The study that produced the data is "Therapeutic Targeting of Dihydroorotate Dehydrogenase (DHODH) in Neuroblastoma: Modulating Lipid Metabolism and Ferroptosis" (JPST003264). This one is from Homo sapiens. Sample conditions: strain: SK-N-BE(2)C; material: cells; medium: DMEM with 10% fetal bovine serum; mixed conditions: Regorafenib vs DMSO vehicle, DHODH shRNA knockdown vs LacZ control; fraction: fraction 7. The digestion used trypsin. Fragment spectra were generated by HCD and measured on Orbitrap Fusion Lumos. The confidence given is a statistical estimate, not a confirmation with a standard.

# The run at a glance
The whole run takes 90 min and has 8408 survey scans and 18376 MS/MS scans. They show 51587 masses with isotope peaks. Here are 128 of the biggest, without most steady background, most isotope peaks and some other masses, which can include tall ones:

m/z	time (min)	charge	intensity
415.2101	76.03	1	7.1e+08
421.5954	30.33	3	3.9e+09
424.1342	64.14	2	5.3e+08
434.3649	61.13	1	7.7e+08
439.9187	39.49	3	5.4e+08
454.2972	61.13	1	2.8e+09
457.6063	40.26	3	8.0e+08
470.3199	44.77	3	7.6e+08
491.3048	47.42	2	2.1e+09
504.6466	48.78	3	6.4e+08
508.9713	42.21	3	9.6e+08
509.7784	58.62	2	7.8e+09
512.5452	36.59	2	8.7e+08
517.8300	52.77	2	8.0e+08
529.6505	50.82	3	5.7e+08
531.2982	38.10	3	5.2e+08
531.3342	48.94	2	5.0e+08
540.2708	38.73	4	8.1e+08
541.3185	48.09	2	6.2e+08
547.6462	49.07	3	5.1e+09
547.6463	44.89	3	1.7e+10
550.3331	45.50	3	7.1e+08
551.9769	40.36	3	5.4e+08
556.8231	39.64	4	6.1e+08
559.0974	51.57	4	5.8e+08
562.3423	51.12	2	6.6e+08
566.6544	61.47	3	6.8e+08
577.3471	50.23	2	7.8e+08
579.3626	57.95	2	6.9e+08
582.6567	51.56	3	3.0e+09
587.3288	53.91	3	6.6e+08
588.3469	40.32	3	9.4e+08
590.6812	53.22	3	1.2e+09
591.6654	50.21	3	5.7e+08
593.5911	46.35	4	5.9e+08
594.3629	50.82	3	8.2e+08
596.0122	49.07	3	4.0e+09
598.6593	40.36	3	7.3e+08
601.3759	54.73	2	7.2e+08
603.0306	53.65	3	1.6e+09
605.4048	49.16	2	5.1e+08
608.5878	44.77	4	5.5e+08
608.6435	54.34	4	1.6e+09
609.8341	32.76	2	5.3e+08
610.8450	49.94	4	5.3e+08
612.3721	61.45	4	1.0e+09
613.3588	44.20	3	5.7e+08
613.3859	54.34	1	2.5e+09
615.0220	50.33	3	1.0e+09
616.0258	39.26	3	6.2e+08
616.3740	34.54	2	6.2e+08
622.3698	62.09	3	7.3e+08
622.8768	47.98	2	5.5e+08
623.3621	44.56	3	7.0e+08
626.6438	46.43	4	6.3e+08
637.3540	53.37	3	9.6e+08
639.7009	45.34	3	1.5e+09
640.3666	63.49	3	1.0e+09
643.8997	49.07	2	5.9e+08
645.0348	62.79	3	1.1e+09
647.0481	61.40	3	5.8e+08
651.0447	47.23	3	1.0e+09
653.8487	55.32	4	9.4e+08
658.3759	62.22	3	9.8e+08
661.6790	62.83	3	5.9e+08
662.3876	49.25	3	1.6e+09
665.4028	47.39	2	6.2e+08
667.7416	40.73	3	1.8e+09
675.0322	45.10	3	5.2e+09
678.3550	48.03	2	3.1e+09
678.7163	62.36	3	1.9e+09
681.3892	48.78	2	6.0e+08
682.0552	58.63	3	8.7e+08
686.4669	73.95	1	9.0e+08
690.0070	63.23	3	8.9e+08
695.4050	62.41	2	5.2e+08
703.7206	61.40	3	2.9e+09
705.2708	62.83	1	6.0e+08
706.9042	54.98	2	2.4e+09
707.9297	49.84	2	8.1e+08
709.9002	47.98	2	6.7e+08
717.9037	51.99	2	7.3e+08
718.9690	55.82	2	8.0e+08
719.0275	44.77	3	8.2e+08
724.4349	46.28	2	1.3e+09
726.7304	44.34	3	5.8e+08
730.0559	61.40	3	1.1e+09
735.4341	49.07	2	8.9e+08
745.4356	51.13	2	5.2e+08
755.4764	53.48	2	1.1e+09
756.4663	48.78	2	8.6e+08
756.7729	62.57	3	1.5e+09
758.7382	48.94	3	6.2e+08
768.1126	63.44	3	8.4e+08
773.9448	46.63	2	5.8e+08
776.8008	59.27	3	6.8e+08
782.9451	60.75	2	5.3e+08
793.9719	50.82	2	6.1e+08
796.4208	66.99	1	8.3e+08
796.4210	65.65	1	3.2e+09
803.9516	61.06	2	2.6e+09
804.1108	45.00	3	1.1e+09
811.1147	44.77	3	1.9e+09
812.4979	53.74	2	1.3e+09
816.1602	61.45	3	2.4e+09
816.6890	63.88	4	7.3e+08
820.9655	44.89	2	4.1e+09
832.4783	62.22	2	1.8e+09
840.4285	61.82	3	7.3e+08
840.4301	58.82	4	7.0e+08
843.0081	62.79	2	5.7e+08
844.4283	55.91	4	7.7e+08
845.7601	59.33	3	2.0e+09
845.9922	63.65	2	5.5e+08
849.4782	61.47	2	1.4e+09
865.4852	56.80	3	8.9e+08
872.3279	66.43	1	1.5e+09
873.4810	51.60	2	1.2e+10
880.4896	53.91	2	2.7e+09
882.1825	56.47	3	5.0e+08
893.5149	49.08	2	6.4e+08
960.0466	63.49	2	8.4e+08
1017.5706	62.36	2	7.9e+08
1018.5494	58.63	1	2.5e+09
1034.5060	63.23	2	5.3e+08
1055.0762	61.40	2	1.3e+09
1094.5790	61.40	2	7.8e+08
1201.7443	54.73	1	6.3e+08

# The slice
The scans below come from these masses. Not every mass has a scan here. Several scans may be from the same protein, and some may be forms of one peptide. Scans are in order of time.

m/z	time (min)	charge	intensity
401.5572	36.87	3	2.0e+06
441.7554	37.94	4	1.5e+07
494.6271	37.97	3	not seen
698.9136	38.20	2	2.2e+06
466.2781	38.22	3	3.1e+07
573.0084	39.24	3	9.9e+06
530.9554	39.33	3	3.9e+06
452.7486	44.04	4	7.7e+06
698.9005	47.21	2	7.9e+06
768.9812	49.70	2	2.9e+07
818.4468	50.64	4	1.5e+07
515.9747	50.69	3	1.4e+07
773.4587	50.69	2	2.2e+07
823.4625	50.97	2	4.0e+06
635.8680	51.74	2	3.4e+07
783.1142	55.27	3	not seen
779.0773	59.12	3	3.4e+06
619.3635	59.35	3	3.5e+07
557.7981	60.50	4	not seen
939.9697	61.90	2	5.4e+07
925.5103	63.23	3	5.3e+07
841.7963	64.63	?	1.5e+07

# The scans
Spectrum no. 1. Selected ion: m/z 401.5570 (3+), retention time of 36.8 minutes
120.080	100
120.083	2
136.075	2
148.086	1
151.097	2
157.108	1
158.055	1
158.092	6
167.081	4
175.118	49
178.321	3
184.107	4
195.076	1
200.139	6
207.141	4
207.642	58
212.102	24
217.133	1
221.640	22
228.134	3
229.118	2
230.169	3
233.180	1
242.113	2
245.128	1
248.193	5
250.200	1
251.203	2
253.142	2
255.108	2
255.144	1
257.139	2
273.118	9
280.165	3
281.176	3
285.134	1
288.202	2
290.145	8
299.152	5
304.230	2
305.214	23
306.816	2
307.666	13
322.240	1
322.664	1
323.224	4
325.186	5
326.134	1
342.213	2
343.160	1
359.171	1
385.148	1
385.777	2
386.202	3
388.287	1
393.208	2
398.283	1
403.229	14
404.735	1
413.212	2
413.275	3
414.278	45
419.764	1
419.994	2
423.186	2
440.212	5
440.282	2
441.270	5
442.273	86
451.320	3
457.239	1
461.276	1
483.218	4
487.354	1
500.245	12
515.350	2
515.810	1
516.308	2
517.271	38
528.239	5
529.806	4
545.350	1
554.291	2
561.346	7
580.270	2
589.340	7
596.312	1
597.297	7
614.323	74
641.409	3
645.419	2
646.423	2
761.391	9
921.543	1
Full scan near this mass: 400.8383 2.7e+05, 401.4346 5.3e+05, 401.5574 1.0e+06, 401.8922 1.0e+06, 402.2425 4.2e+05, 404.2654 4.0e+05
Peptide: [TMTpro]-HFPNIDR (confidence 99%)
Source protein: Cytoplasmic dynein 1 heavy chain 1 (DYNC1H1, Q14204)
Assigned peaks: imm F (120.080), y1-H2O (157.108), y1-NH3 (158.092), y1 (175.118), internal PN-CO (184.107), internal NI-CO (200.139), internal PN (212.102), internal FP-CO (217.133), b1++ (221.640), internal NI (228.134), internal ID (229.118), internal FP (245.128), y2-NH3 (273.118), y2 (290.145), y5-NH3++ (299.152), cleaved tag (305.214), y5++ (307.666), internal PNI (325.186), internal NID (343.160), internal FPN (359.171), y3-NH3 (386.202), y3 (403.229), a1 (414.278), internal PNID (440.212), b1 (442.273), y4-NH3 (500.245), y4 (517.271), a2 (561.346), b2 (589.340), y5-H2O (596.312), y5-NH3 (597.297), y5 (614.323), y6 (761.391)

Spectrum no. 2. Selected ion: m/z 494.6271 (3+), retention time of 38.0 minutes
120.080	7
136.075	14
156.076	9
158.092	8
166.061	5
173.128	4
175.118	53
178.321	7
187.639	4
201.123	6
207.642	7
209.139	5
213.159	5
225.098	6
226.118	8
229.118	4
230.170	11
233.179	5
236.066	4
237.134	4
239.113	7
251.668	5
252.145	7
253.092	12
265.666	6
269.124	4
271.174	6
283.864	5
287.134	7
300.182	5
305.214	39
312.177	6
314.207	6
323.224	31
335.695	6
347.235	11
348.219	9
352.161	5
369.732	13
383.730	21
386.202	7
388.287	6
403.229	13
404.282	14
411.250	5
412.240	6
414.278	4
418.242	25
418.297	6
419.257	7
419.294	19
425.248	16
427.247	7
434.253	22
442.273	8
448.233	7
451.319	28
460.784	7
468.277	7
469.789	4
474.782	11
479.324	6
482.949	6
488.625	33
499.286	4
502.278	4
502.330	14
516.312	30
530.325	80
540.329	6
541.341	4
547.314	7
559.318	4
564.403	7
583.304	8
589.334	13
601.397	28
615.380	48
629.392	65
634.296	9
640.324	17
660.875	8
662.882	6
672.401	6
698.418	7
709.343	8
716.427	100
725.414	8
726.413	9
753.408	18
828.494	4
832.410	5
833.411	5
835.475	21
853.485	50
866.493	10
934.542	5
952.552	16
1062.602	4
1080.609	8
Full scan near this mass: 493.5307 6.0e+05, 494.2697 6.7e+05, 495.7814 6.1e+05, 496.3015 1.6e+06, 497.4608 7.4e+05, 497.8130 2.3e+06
Peptide: [TMTpro]-PQVHTVLVER (confidence 99%)
Source protein: Cytoplasmic dynein 1 heavy chain 1 (DYNC1H1, Q14204)
Assigned peaks: y1-NH3 (158.092), internal TV-CO (173.128), y1 (175.118), internal TV (201.123), internal VH-CO (209.139), internal VL (213.159), internal VE (229.118), internal VH (237.134), internal HT (239.113), y2-NH3 (287.134), cleaved tag (305.214), internal TVL (314.207), b4++ (383.730), y3-NH3 (386.202), y3 (403.229), y7-H2O++ (418.242), b5-H2O++ (425.248), y7++ (427.247), b5++ (434.253), b6-H2O++ (474.782), precursor-H2O+++ (488.625), y4-NH3 (499.286), a2 (502.330), y4 (516.312), b2 (530.325), b7++ (540.329), a3 (601.397), y5 (615.380), b3 (629.392), y6-H2O (698.418), y6 (716.427), y7-H2O (835.475), y7 (853.485), y8-H2O (934.542), y8 (952.552), y9-H2O (1062.602), y9 (1080.609)

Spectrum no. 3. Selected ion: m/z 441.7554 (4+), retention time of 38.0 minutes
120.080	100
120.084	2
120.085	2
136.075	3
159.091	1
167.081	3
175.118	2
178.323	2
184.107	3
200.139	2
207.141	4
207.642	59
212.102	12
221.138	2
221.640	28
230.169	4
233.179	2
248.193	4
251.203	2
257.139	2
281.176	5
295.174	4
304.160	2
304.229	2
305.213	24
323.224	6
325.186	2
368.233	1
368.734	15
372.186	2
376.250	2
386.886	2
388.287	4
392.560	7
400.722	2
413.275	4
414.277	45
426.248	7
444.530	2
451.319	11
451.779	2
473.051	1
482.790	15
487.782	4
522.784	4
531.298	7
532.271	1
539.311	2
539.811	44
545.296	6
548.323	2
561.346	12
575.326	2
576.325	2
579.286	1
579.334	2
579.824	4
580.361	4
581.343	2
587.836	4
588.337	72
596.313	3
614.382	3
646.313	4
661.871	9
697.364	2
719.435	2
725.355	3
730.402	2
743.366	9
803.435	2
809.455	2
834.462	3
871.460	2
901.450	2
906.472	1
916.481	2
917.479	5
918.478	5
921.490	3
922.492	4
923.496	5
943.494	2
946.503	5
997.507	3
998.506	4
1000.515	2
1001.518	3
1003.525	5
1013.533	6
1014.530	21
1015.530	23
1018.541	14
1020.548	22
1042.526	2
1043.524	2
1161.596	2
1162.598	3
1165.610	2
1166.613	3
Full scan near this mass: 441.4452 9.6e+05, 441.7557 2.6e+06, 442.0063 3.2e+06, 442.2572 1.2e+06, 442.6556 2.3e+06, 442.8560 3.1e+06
Peptide: [TMTpro]-HFPNIDREK[TMTpro] (confidence 99%)
Source protein: Cytoplasmic dynein 1 heavy chain 1 (DYNC1H1, Q14204)
Assigned peaks: imm F (120.080), internal PN-CO (184.107), internal PN (212.102), b1++ (221.640), b2++ (295.174), cleaved tag (305.213), internal PNI (325.186), y3++ (368.734), y7+++ (392.560), b4++ (400.722), a1 (414.277), y4++ (426.248), y1 (451.319), y5++ (482.790), y6-NH3++ (531.298), y6++ (539.811), a2 (561.346), y7-H2O++ (579.334), y7-NH3++ (579.824), y2 (580.361), y7++ (588.337), internal PNIDR (596.313), y8++ (661.871), y3-NH3 (719.435), internal PNIDRE (725.355), y4-NH3 (834.462)

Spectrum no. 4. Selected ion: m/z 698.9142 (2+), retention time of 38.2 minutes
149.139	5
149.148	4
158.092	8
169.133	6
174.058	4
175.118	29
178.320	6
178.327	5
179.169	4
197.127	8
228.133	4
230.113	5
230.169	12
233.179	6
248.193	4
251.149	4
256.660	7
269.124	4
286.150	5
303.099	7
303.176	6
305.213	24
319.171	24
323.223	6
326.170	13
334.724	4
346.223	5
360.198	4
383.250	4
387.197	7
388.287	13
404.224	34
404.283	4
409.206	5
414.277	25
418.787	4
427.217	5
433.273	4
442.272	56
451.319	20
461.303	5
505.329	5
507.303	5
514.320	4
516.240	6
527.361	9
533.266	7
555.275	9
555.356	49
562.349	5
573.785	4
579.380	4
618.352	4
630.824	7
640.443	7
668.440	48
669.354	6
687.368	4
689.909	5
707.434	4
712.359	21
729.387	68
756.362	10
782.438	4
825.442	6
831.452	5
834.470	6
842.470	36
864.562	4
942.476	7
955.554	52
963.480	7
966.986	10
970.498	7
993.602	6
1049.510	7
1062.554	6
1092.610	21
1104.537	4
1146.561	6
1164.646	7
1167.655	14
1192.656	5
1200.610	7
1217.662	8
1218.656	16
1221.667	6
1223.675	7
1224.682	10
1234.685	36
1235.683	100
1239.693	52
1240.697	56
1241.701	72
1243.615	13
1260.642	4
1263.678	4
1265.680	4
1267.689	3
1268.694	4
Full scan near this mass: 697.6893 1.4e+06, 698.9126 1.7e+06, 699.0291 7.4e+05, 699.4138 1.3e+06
Peptide: [TMTpro]-HLLPVETQR (confidence 99%)
Source protein: Cytoplasmic dynein 1 heavy chain 1 (DYNC1H1, Q14204)
Assigned peaks: y1-NH3 (158.092), y1 (175.118), y2-NH3 (286.150), y2 (303.176), cleaved tag (305.213), internal PVE (326.170), b4++ (383.250), y3-NH3 (387.197), y3 (404.224), a1 (414.277), internal PVET (427.217), b1 (442.272), y4-NH3 (516.240), a2 (527.361), y4 (533.266), internal PVETQ (555.275), b2 (555.356), a3 (640.443), b3 (668.440), precursor-H2O++ (689.909), y6-NH3 (712.359), y6 (729.387), y7-NH3 (825.442), y7 (842.470), b5 (864.562), y8 (955.554), b6 (993.602)

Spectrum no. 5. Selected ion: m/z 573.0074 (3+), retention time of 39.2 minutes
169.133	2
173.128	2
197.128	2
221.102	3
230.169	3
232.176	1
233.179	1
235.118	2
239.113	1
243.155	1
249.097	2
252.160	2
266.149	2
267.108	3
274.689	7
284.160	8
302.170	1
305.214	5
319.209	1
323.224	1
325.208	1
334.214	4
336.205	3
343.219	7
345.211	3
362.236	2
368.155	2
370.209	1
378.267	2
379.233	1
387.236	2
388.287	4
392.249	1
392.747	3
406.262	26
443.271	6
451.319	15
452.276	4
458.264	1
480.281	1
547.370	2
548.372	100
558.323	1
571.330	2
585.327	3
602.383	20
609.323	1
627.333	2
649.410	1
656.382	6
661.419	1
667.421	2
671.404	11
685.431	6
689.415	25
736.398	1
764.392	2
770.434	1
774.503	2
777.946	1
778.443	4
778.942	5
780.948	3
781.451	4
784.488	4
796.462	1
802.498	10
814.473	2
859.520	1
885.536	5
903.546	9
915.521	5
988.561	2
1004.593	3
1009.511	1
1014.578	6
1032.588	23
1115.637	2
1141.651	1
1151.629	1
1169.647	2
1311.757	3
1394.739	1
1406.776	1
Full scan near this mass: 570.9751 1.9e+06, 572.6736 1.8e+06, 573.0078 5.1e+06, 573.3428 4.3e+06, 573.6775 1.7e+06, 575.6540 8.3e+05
Peptide: [TMTpro]-TPVSITEHPK[TMTpro] (confidence 99%)
Source protein: Cytoplasmic dynein 1 heavy chain 1 (DYNC1H1, Q14204)
Assigned peaks: internal PV-CO (169.133), internal PV (197.128), internal HP (235.118), internal EH-CO (239.113), internal EH-H2O (249.097), internal PVS-H2O (266.149), internal EH (267.108), y2++ (274.689), internal PVS (284.160), internal SIT (302.170), cleaved tag (305.214), y3++ (343.219), internal TEH (368.155), a1 (378.267), b1 (406.262), y1 (451.319), y5++ (458.264), y2 (548.372), y7++ (558.323), b8++ (585.327), b3 (602.383), internal PVSITE (627.333), y9++ (656.382), a4 (661.419), y3-H2O (667.421), b4-H2O (671.404), y3 (685.431), b4 (689.415), a5 (774.503), b5-H2O (784.488), y4-H2O (796.462), b5 (802.498), y4 (814.473), b6-H2O (885.536), b6 (903.546), y5 (915.521), a7 (1004.593), b7-H2O (1014.578), b7 (1032.588), y7 (1115.637), a8 (1141.651), b8-H2O (1151.629), b8 (1169.647), y9 (1311.757)

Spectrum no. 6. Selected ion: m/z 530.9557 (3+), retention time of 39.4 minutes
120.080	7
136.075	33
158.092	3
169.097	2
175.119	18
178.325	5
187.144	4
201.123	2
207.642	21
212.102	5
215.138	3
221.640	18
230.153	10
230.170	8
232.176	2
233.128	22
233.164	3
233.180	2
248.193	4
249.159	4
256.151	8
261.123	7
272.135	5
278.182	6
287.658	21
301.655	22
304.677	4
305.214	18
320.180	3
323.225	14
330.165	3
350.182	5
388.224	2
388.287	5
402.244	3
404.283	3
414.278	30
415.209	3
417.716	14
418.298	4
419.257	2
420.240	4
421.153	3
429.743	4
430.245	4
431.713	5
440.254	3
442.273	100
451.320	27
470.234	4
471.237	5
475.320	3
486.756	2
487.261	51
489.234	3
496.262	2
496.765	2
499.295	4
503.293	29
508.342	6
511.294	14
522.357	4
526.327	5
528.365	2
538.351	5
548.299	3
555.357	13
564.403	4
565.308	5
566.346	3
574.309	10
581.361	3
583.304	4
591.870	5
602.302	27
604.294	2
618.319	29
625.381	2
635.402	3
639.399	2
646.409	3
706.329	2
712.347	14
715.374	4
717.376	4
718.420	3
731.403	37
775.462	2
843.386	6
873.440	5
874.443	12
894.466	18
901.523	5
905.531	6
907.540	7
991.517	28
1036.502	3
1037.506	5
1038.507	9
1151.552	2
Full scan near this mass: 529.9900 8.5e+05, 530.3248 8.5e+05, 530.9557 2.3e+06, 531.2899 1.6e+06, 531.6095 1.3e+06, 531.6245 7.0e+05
Peptide: [TMTpro]-HLYGTLDPNTR (confidence 98%)
Source protein: Cytoplasmic dynein 1 heavy chain 1 (DYNC1H1, Q14204)
Assigned peaks: imm Y (136.075), y1-NH3 (158.092), y1 (175.119), b1++ (221.640), b2++ (278.182), cleaved tag (305.214), internal TLD (330.165), b4++ (388.224), a1 (414.278), b5-H2O++ (429.743), b1 (442.273), y4-NH3 (470.234), y4 (487.261), b2 (555.357), y6 (715.374), b3 (718.420), y8 (873.440), y9 (1036.502)

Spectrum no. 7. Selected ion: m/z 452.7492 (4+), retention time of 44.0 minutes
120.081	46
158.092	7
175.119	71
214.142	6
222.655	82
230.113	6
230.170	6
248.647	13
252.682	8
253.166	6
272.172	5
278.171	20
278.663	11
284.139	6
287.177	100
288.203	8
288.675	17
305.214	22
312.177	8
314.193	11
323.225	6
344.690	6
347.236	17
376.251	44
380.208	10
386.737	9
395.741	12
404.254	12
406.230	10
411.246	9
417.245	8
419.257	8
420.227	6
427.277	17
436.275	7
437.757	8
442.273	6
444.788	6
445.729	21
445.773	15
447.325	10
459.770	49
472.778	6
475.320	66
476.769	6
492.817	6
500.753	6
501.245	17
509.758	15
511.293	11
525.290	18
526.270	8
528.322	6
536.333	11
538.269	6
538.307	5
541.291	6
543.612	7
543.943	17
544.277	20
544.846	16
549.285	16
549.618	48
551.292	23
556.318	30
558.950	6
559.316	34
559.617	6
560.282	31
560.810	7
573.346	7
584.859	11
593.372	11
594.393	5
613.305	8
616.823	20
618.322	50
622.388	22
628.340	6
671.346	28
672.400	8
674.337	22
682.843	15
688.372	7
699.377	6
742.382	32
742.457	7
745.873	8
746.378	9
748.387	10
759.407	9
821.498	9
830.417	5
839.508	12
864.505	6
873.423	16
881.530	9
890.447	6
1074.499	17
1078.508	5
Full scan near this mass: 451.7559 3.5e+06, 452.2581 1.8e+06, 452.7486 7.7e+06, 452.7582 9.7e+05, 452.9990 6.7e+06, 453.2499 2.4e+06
Peptide: [TMTpro]-RDLTQMADELRR (confidence 99%)
Source protein: N-alpha-acetyltransferase 10 (NAA10, P41227)
Assigned peaks: y1-NH3 (158.092), y1 (175.119), y3-NH3++ (214.142), y3++ (222.655), internal TQ (230.113), y4-H2O++ (278.171), y4-NH3++ (278.663), y4++ (287.177), b2++ (288.675), cleaved tag (305.214), y2-NH3 (314.193), y5++ (344.690), y6++ (380.208), b4-H2O++ (386.737), b4++ (395.741), y3-NH3 (427.277), y7++ (445.729), b5++ (459.770), y8-H2O++ (500.753), y8-NH3++ (501.245), y8++ (509.758), b6++ (525.290), y4-NH3 (556.318), b2-NH3 (559.316), y9++ (560.282), b7++ (560.810), y4 (573.346), y10++ (616.823), b8++ (618.322), y5-NH3 (671.346), b3-NH3 (672.400), y11++ (674.337), b9++ (682.843), y5 (688.372), y6-NH3 (742.382), y6 (759.407), y7-NH3 (873.423), y7 (890.447)

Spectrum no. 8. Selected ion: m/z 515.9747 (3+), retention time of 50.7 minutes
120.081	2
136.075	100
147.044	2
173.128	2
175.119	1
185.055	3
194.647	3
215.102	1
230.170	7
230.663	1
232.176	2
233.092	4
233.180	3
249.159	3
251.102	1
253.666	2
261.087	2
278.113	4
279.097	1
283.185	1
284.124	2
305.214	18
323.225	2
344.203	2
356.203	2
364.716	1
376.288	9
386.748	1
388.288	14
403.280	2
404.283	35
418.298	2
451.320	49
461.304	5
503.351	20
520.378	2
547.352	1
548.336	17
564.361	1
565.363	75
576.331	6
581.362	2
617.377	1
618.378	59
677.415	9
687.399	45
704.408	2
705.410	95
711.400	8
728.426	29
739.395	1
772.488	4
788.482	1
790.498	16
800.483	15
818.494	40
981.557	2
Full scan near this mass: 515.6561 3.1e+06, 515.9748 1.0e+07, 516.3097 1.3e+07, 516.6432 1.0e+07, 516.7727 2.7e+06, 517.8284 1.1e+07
Peptide: [TMTpro]-VVDSLYNK[TMTpro] (confidence 99%)
Source protein: 26S proteasome non-ATPase regulatory subunit 11 (PSMD11, O00231)
Assigned peaks: imm Y (136.075), internal VD (215.102), internal YN (278.113), y2++ (283.185), cleaved tag (305.214), y3-NH3++ (356.203), y3++ (364.716), a1 (376.288), b1 (404.283), y1 (451.320), b2 (503.351), y2-H2O (547.352), y2-NH3 (548.336), y2 (565.363), b3 (618.378), a4 (677.415), b4-H2O (687.399), b4 (705.410), y3-NH3 (711.400), y3 (728.426), a5 (790.498), b5-H2O (800.483), b5 (818.494), b6 (981.557)

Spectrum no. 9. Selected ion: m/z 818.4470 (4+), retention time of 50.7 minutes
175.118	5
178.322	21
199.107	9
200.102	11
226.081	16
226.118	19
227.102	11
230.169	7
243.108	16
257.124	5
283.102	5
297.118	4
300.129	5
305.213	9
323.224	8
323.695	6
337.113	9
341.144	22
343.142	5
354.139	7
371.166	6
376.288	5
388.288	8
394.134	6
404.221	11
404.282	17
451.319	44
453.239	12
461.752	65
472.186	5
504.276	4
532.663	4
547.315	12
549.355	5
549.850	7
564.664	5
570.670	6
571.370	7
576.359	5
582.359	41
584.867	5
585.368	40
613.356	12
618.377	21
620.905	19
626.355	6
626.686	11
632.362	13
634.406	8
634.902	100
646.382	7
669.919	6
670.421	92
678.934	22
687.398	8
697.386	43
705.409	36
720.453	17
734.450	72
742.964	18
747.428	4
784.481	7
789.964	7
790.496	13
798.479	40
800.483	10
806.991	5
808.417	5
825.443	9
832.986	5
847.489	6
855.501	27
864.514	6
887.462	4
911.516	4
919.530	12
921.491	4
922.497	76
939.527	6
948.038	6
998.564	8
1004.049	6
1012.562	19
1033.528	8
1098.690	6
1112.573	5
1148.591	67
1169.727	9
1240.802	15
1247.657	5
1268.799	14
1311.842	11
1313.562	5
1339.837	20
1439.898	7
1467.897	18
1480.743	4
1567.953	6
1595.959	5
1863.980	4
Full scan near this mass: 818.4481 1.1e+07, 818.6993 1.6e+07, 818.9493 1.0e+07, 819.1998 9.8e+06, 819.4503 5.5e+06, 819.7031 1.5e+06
Peptide: [TMTpro]-VLRPQVTAVAQQNQGEVPEPQDMK[TMTpro] (confidence 99%)
Source protein: Cytoplasmic dynein 1 heavy chain 1 (DYNC1H1, Q14204)
Assigned peaks: internal PE-CO (199.107), internal AQ (200.102), internal PQ (226.118), internal PE (227.102), internal QN (243.108), internal QQ (257.124), internal NQG (300.129), cleaved tag (305.213), internal PQD (341.144), internal QQN (371.166), a1 (376.288), y4-H2O++ (404.221), b1 (404.282), y1 (451.319), y5-NH3++ (453.239), y5++ (461.752), internal PQDM (472.186), b7++ (549.850), b8-H2O++ (576.359), y2 (582.359), b8++ (585.368), b9++ (634.902), b10++ (670.421), y3 (697.386), b11++ (734.450), b12-NH3++ (789.964), b12++ (798.479), y4-NH3 (808.417), y4 (825.443), b13++ (855.501), b14++ (919.530), y5 (922.497), b15-NH3++ (939.527), b15++ (948.038), b16-NH3++ (1004.049), b16++ (1012.562), y6-H2O (1033.528), b7 (1098.690), y7 (1148.591), b8 (1169.727), a9 (1240.802), y8 (1247.657), b9 (1268.799), a10 (1311.842), b10 (1339.837), a11 (1439.898), b11 (1467.897), a12 (1567.953), b12 (1595.959)

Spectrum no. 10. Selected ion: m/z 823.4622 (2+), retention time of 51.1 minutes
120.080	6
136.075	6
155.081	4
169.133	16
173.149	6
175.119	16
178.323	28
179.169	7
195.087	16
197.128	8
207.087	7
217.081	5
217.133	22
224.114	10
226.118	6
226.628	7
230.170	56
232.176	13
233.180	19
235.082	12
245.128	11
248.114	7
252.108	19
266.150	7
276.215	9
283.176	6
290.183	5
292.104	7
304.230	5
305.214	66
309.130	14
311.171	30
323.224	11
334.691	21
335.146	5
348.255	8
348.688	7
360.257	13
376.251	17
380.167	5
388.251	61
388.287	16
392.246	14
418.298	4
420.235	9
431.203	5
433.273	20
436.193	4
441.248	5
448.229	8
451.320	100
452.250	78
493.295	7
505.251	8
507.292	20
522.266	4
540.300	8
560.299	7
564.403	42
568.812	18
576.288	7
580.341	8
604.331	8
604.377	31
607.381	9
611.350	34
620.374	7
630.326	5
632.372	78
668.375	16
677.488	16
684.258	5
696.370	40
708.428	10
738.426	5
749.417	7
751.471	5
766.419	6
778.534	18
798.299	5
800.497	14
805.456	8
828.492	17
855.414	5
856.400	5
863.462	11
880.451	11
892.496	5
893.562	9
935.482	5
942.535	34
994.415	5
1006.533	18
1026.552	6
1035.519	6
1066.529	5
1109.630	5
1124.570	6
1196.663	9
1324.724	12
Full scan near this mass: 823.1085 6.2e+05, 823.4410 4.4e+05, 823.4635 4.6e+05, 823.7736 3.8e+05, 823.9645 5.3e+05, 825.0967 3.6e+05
Peptide: [TMTpro]-AMIENFNAK[TMTpro] (confidence 90%)
Source protein: N-alpha-acetyltransferase 10 (NAA10, P41227) (or a close relative)
Assigned peaks: imm F (120.080), cleaved tag (305.214), a1 (348.255), b1 (376.251), y1 (451.320), b2 (507.292), b3 (620.374), b4 (749.417), b5 (863.462), y6 (1026.552), b7 (1124.570)
Probably co-isolated: [TMTpro]-M[Oxidation]PFPVNHGASSEDTLLK[TMTpro], 3+, precursor 823.11. Ions: y2 (564.403), y3 (677.488), b3 (696.370), y4 (778.534), b5 (892.496), y5 (893.562), b6 (1006.533), y7 (1109.630), y8 (1196.663), y10 (1324.724)

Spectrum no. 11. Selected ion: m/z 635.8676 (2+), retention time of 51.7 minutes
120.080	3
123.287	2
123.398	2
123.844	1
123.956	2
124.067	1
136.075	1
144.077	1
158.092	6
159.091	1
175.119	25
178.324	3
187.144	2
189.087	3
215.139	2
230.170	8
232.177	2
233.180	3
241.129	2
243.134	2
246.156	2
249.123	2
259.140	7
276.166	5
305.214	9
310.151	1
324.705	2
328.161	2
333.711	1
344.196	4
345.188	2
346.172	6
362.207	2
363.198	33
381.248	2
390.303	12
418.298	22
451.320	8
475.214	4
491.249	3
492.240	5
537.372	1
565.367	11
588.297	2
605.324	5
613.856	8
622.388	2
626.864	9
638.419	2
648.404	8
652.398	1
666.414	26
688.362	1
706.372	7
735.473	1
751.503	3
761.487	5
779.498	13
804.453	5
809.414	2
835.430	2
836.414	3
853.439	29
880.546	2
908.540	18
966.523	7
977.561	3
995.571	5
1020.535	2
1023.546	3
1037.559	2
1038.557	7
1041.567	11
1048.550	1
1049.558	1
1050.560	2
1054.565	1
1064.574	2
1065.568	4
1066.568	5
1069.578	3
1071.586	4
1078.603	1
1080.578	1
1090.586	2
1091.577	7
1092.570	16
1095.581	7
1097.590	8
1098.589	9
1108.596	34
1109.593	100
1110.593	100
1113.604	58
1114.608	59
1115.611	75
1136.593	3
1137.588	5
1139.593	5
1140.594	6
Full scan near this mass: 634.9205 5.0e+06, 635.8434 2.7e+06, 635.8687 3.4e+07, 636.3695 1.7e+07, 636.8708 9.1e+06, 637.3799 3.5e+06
Peptide: [TMTpro]-IFTIESTR (confidence 99%)
Source protein: Cytoplasmic dynein 1 heavy chain 1 (DYNC1H1, Q14204)
Assigned peaks: imm F (120.080), y1-NH3 (158.092), y1 (175.119), y2-NH3 (259.140), y2 (276.166), cleaved tag (305.214), internal FTI-H2O (344.196), y3-H2O (345.188), y3-NH3 (346.172), internal FTI (362.207), y3 (363.198), a1 (390.303), b1 (418.298), y4-NH3 (475.214), internal FTIE (491.249), y4 (492.240), a2 (537.372), b2 (565.367), y5-NH3 (588.297), y5 (605.324), precursor-H2O++ (626.864), a3 (638.419), b3-H2O (648.404), b3 (666.414), y6-H2O (688.362), y6 (706.372), a4 (751.503), b4-H2O (761.487), b4 (779.498), y7-H2O (835.430), y7-NH3 (836.414), y7 (853.439), a5 (880.546), b5 (908.540), b6-H2O (977.561), b6 (995.571), b7-H2O (1078.603)

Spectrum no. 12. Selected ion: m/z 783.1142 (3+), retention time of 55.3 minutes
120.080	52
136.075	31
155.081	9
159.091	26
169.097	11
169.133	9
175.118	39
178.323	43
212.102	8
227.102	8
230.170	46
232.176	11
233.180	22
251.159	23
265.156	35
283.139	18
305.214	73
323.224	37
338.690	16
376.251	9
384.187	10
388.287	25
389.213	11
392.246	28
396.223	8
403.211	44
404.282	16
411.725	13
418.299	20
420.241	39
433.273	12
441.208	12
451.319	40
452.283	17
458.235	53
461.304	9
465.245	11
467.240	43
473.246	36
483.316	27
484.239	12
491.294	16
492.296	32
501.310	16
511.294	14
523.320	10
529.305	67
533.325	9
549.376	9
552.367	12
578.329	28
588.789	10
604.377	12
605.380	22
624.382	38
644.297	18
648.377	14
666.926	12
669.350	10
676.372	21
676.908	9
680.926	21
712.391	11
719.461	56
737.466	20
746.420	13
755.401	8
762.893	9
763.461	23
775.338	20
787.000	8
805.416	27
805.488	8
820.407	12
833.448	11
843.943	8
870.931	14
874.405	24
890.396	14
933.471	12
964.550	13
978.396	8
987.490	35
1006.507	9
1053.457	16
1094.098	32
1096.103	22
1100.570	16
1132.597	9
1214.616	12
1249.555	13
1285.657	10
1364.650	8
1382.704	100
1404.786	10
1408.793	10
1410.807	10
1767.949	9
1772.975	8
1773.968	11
Peptide: [TMTpro]-DLK[TMTpro]PANILVMGEGPER (confidence 99%)
Source protein: Cyclin-dependent kinase 8 (CDK8, P49336) (or a close relative)
Assigned peaks: y1 (175.118), internal PAN (283.139), cleaved tag (305.214), y3-NH3 (384.187), a1 (392.246), internal PANI (396.223), b1 (420.241), y4-NH3 (441.208), y4 (458.235), b3++ (483.316), b2 (533.325), b6++ (624.382), y6 (644.297), b7++ (680.926), b8++ (737.466), y7 (775.338), b9++ (787.000), y8 (874.405), y15++ (964.550), y9 (987.490), y10 (1100.570), y11 (1214.616), y12 (1285.657), y13 (1382.704)

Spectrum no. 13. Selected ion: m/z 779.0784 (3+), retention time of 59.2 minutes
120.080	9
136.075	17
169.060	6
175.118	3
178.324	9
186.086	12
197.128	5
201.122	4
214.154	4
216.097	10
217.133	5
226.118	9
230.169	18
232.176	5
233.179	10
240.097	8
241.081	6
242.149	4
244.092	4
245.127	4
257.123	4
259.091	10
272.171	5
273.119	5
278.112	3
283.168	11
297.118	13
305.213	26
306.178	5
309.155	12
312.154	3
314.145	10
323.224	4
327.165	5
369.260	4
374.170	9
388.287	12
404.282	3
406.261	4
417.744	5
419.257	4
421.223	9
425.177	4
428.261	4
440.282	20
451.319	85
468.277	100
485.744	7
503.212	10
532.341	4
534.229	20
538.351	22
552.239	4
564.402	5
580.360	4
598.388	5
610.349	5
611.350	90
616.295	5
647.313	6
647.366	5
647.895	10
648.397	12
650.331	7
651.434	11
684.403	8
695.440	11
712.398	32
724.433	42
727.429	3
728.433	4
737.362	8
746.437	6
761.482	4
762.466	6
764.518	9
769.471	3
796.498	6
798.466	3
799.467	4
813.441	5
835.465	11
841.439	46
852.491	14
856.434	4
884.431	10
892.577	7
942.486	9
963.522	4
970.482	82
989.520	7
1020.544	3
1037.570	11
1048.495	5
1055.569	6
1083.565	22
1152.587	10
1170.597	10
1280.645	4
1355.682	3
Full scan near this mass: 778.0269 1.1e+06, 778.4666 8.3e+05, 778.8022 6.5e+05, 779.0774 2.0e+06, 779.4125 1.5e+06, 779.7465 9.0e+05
Peptide: [TMTpro]-YPFEELSQGQQLC[Carbamidomethyl]K[TMTpro] (confidence 99%)
Source protein: Protein FAM76B (FAM76B, Q5HYJ3)
Assigned peaks: imm F (120.080), imm Y (136.075), internal QG (186.086), internal LS (201.122), internal QL-CO (214.154), internal SQ (216.097), internal PF-CO (217.133), internal EE-H2O (241.081), internal QL (242.149), internal PF (245.127), internal QQ (257.123), internal EE (259.091), internal SQG (273.119), cleaved tag (305.213), y2++ (306.178), internal QGQ (314.145), internal PFE (374.170), a1 (440.282), y1 (451.319), b1 (468.277), internal PFEE (503.212), y2 (611.350), internal PFEEL (616.295), a3 (684.403), b3 (712.398), y3 (724.433), a4 (813.441), y4-NH3 (835.465), b4 (841.439), y4 (852.491), a5 (942.486), y5-NH3 (963.522), b5 (970.482), y6-NH3 (1020.544), y6 (1037.570), a6 (1055.569), b6 (1083.565), b7-H2O (1152.587), b7 (1170.597), b8-H2O (1280.645), b9 (1355.682)

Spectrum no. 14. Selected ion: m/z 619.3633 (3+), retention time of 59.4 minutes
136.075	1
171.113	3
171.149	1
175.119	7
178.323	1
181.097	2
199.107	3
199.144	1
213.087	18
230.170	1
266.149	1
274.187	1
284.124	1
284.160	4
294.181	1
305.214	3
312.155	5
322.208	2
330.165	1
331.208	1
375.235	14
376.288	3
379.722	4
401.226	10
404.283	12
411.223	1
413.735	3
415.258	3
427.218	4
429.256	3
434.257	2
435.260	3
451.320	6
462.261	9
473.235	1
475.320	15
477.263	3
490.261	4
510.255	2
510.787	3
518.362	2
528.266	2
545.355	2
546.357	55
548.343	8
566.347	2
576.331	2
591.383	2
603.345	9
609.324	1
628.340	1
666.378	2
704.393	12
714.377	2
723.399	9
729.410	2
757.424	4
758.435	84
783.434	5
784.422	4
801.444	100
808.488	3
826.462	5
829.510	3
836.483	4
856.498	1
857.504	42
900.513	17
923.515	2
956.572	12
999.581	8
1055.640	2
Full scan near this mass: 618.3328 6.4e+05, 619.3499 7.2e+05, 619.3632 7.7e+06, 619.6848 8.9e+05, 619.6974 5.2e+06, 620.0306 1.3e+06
Peptide: [TMTpro]-VAAPDVVVPTLDTVR (confidence 99%)
Source protein: Cytoplasmic dynein 1 heavy chain 1 (DYNC1H1, Q14204)
Assigned peaks: internal PT-CO (171.113), internal VV-CO (171.149), y1 (175.119), internal PT-H2O (181.097), internal PT (199.107), internal VV (199.144), internal PD (213.087), y2 (274.187), internal APD (284.124), cleaved tag (305.214), internal PDV (312.155), internal TLD (330.165), y3 (375.235), a1 (376.288), y7++ (401.226), b1 (404.283), internal PDVV (411.223), internal PTLD (427.218), y4-NH3 (473.235), b2 (475.320), y4 (490.261), a3 (518.362), internal PTLDT (528.266), b3 (546.357), y5 (603.345), y6 (704.393), b5 (758.435), y7-H2O (783.434), y7-NH3 (784.422), y7 (801.444), a6 (829.510), b6 (857.504), y8 (900.513), b7 (956.572), y9 (999.581), b8 (1055.640)

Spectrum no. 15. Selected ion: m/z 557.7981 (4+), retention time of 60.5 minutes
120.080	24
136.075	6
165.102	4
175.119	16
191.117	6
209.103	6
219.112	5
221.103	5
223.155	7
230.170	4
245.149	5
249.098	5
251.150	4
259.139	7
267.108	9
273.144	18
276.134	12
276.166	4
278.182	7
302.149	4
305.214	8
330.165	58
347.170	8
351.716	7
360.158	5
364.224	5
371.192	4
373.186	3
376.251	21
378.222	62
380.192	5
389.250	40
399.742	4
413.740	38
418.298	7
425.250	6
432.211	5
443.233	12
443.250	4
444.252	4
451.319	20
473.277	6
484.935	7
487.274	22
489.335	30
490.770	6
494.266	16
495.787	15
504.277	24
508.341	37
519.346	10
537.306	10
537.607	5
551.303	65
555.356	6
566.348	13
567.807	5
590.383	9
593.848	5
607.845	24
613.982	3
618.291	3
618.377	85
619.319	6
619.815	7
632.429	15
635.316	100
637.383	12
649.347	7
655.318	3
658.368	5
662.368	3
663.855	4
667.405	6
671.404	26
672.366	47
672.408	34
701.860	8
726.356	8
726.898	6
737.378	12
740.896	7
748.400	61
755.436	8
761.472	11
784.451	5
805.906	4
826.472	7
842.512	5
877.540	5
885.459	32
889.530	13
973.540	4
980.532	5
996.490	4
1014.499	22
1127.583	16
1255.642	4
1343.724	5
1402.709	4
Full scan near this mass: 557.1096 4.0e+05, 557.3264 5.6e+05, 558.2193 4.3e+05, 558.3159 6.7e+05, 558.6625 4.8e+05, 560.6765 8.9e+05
Peptide: [TMTpro]-ALEHAFQLEHIMDLTR (confidence 99%)
Source protein: Cytoplasmic dynein 1 heavy chain 1 (DYNC1H1, Q14204)
Assigned peaks: imm F (120.080), y1 (175.119), internal AF-CO (191.117), internal HA (209.103), internal AF (219.112), internal HI-CO (223.155), internal EH-H2O (249.098), internal HI (251.150), y2-NH3 (259.139), internal EH (267.108), internal FQ (276.134), y2 (276.166), cleaved tag (305.214), internal DLT (330.165), internal AFQ (347.170), internal IMD (360.158), internal QLE (371.192), b1 (376.251), b4++ (378.222), internal LEH (380.192), y3 (389.250), b5++ (413.740), y7++ (443.233), b6++ (487.274), b2 (489.335), b10+++ (494.266), y4 (504.277), y13+++ (537.607), b7++ (551.303), a3 (590.383), b8++ (607.845), b13+++ (613.982), y5-NH3 (618.291), b3 (618.377), y10-H2O++ (619.319), y10-NH3++ (619.815), y5 (635.316), b9-NH3++ (663.855), b9++ (672.366), y11++ (701.860), y12++ (737.378), b10++ (740.896), y6 (748.400), b4 (755.436), y13++ (805.906), b5 (826.472), y7 (885.459), b6 (973.540), y8-H2O (996.490), y8 (1014.499), y9 (1127.583), y10 (1255.642), b9 (1343.724), y11 (1402.709)

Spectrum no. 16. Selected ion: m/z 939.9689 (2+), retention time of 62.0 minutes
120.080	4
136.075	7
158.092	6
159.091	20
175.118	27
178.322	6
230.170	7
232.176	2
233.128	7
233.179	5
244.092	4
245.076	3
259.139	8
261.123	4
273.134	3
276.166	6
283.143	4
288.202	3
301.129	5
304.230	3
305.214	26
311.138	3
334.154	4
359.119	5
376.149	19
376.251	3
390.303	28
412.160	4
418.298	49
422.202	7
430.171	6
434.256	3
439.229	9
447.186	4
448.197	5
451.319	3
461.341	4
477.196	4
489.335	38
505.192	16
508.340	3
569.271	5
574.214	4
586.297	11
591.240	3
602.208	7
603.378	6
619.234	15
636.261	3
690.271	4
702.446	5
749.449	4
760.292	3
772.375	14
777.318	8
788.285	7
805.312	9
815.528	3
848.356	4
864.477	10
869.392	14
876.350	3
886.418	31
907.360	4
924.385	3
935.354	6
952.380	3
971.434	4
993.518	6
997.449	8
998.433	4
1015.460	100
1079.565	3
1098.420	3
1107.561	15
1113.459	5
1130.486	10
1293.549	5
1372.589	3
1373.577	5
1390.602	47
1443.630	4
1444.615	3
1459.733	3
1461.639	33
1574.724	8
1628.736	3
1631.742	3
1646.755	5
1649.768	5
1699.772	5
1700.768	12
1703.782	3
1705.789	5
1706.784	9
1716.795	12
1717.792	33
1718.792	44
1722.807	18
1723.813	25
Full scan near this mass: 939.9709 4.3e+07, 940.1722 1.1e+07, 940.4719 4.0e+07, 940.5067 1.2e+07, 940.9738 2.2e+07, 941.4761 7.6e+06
Peptide: [TMTpro]-LAPYDENWFYTR (confidence 99%)
Source protein: Small ribosomal subunit protein eS19 (RPS19, P39019)
Assigned peaks: imm F (120.080), imm Y (136.075), y1-NH3 (158.092), imm W (159.091), y1 (175.118), internal PY-CO (233.128), internal EN (244.092), internal DE (245.076), y2-NH3 (259.139), internal PY (261.123), internal NW-CO (273.134), y2 (276.166), internal FY-CO (283.143), internal NW (301.129), cleaved tag (305.214), internal FY (311.138), internal WF (334.154), internal DEN (359.119), internal PYD (376.149), a1 (390.303), internal ENW-H2O (412.160), b1 (418.298), y3-NH3 (422.202), internal ENW (430.171), y3 (439.229), internal APYD (447.186), internal NWF (448.197), a2 (461.341), b2 (489.335), internal PYDE (505.192), y4-NH3 (569.271), y4 (586.297), internal PYDEN (619.234), b4 (749.449), y5 (772.375), internal PYDENW (805.312), b5 (864.477), y6-NH3 (869.392), y6 (886.418), b6 (993.518), y7-H2O (997.449), y7-NH3 (998.433), y7 (1015.460), a7 (1079.565), b7 (1107.561), y8-NH3 (1113.459), y8 (1130.486), y9 (1293.549), y10-H2O (1372.589), y10-NH3 (1373.577), y10 (1390.602), y11-H2O (1443.630), y11-NH3 (1444.615), y11 (1461.639)

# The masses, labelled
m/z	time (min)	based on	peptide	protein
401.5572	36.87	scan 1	[TMTpro]-HFPNIDR	DYNC1H1
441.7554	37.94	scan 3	[TMTpro]-HFPNIDREK[TMTpro]	DYNC1H1
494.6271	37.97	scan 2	[TMTpro]-PQVHTVLVER	DYNC1H1
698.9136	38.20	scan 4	[TMTpro]-HLLPVETQR	DYNC1H1
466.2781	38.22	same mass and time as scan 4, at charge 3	[TMTpro]-HLLPVETQR	DYNC1H1
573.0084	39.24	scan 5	[TMTpro]-TPVSITEHPK[TMTpro]	DYNC1H1
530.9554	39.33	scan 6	[TMTpro]-HLYGTLDPNTR	DYNC1H1
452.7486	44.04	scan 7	[TMTpro]-RDLTQMADELRR	NAA10
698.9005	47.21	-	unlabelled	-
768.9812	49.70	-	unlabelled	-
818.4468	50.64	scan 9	[TMTpro]-VLRPQVTAVAQQNQGEVPEPQDMK[TMTpro]	DYNC1H1
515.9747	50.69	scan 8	[TMTpro]-VVDSLYNK[TMTpro]	PSMD11
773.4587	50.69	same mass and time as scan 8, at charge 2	[TMTpro]-VVDSLYNK[TMTpro]	PSMD11
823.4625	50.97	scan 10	[TMTpro]-AMIENFNAK[TMTpro]	NAA10 (or a close relative)
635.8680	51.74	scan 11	[TMTpro]-IFTIESTR	DYNC1H1
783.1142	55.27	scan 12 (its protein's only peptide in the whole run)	[TMTpro]-DLK[TMTpro]PANILVMGEGPER	CDK8 (or a close relative) (rests on one peptide)
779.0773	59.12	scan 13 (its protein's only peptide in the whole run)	[TMTpro]-YPFEELSQGQQLC[Carbamidomethyl]K[TMTpro]	FAM76B (rests on one peptide)
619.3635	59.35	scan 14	[TMTpro]-VAAPDVVVPTLDTVR	DYNC1H1
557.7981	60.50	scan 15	[TMTpro]-ALEHAFQLEHIMDLTR	DYNC1H1
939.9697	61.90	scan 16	[TMTpro]-LAPYDENWFYTR	RPS19
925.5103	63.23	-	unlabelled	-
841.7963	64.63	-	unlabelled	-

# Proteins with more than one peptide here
- Scans 1, 2, 3, 4, 5, 6, 9, 11, 14 and 15: 10 peptides of Cytoplasmic dynein 1 heavy chain 1 (DYNC1H1, Q14204). These scans cover residues 72-81, 483-506, 717-724, 1559-1567, 1688-1697, 2263-2273, 2436-2451, 2562-2576 and 2857-2865 of its 4646 residues.
- Scans 7 and 10: 2 peptides of N-alpha-acetyltransferase 10 (NAA10, P41227). These scans cover residues 97-105 and 149-160 of its 235 residues. 1 of the peptides could also come from a close relative.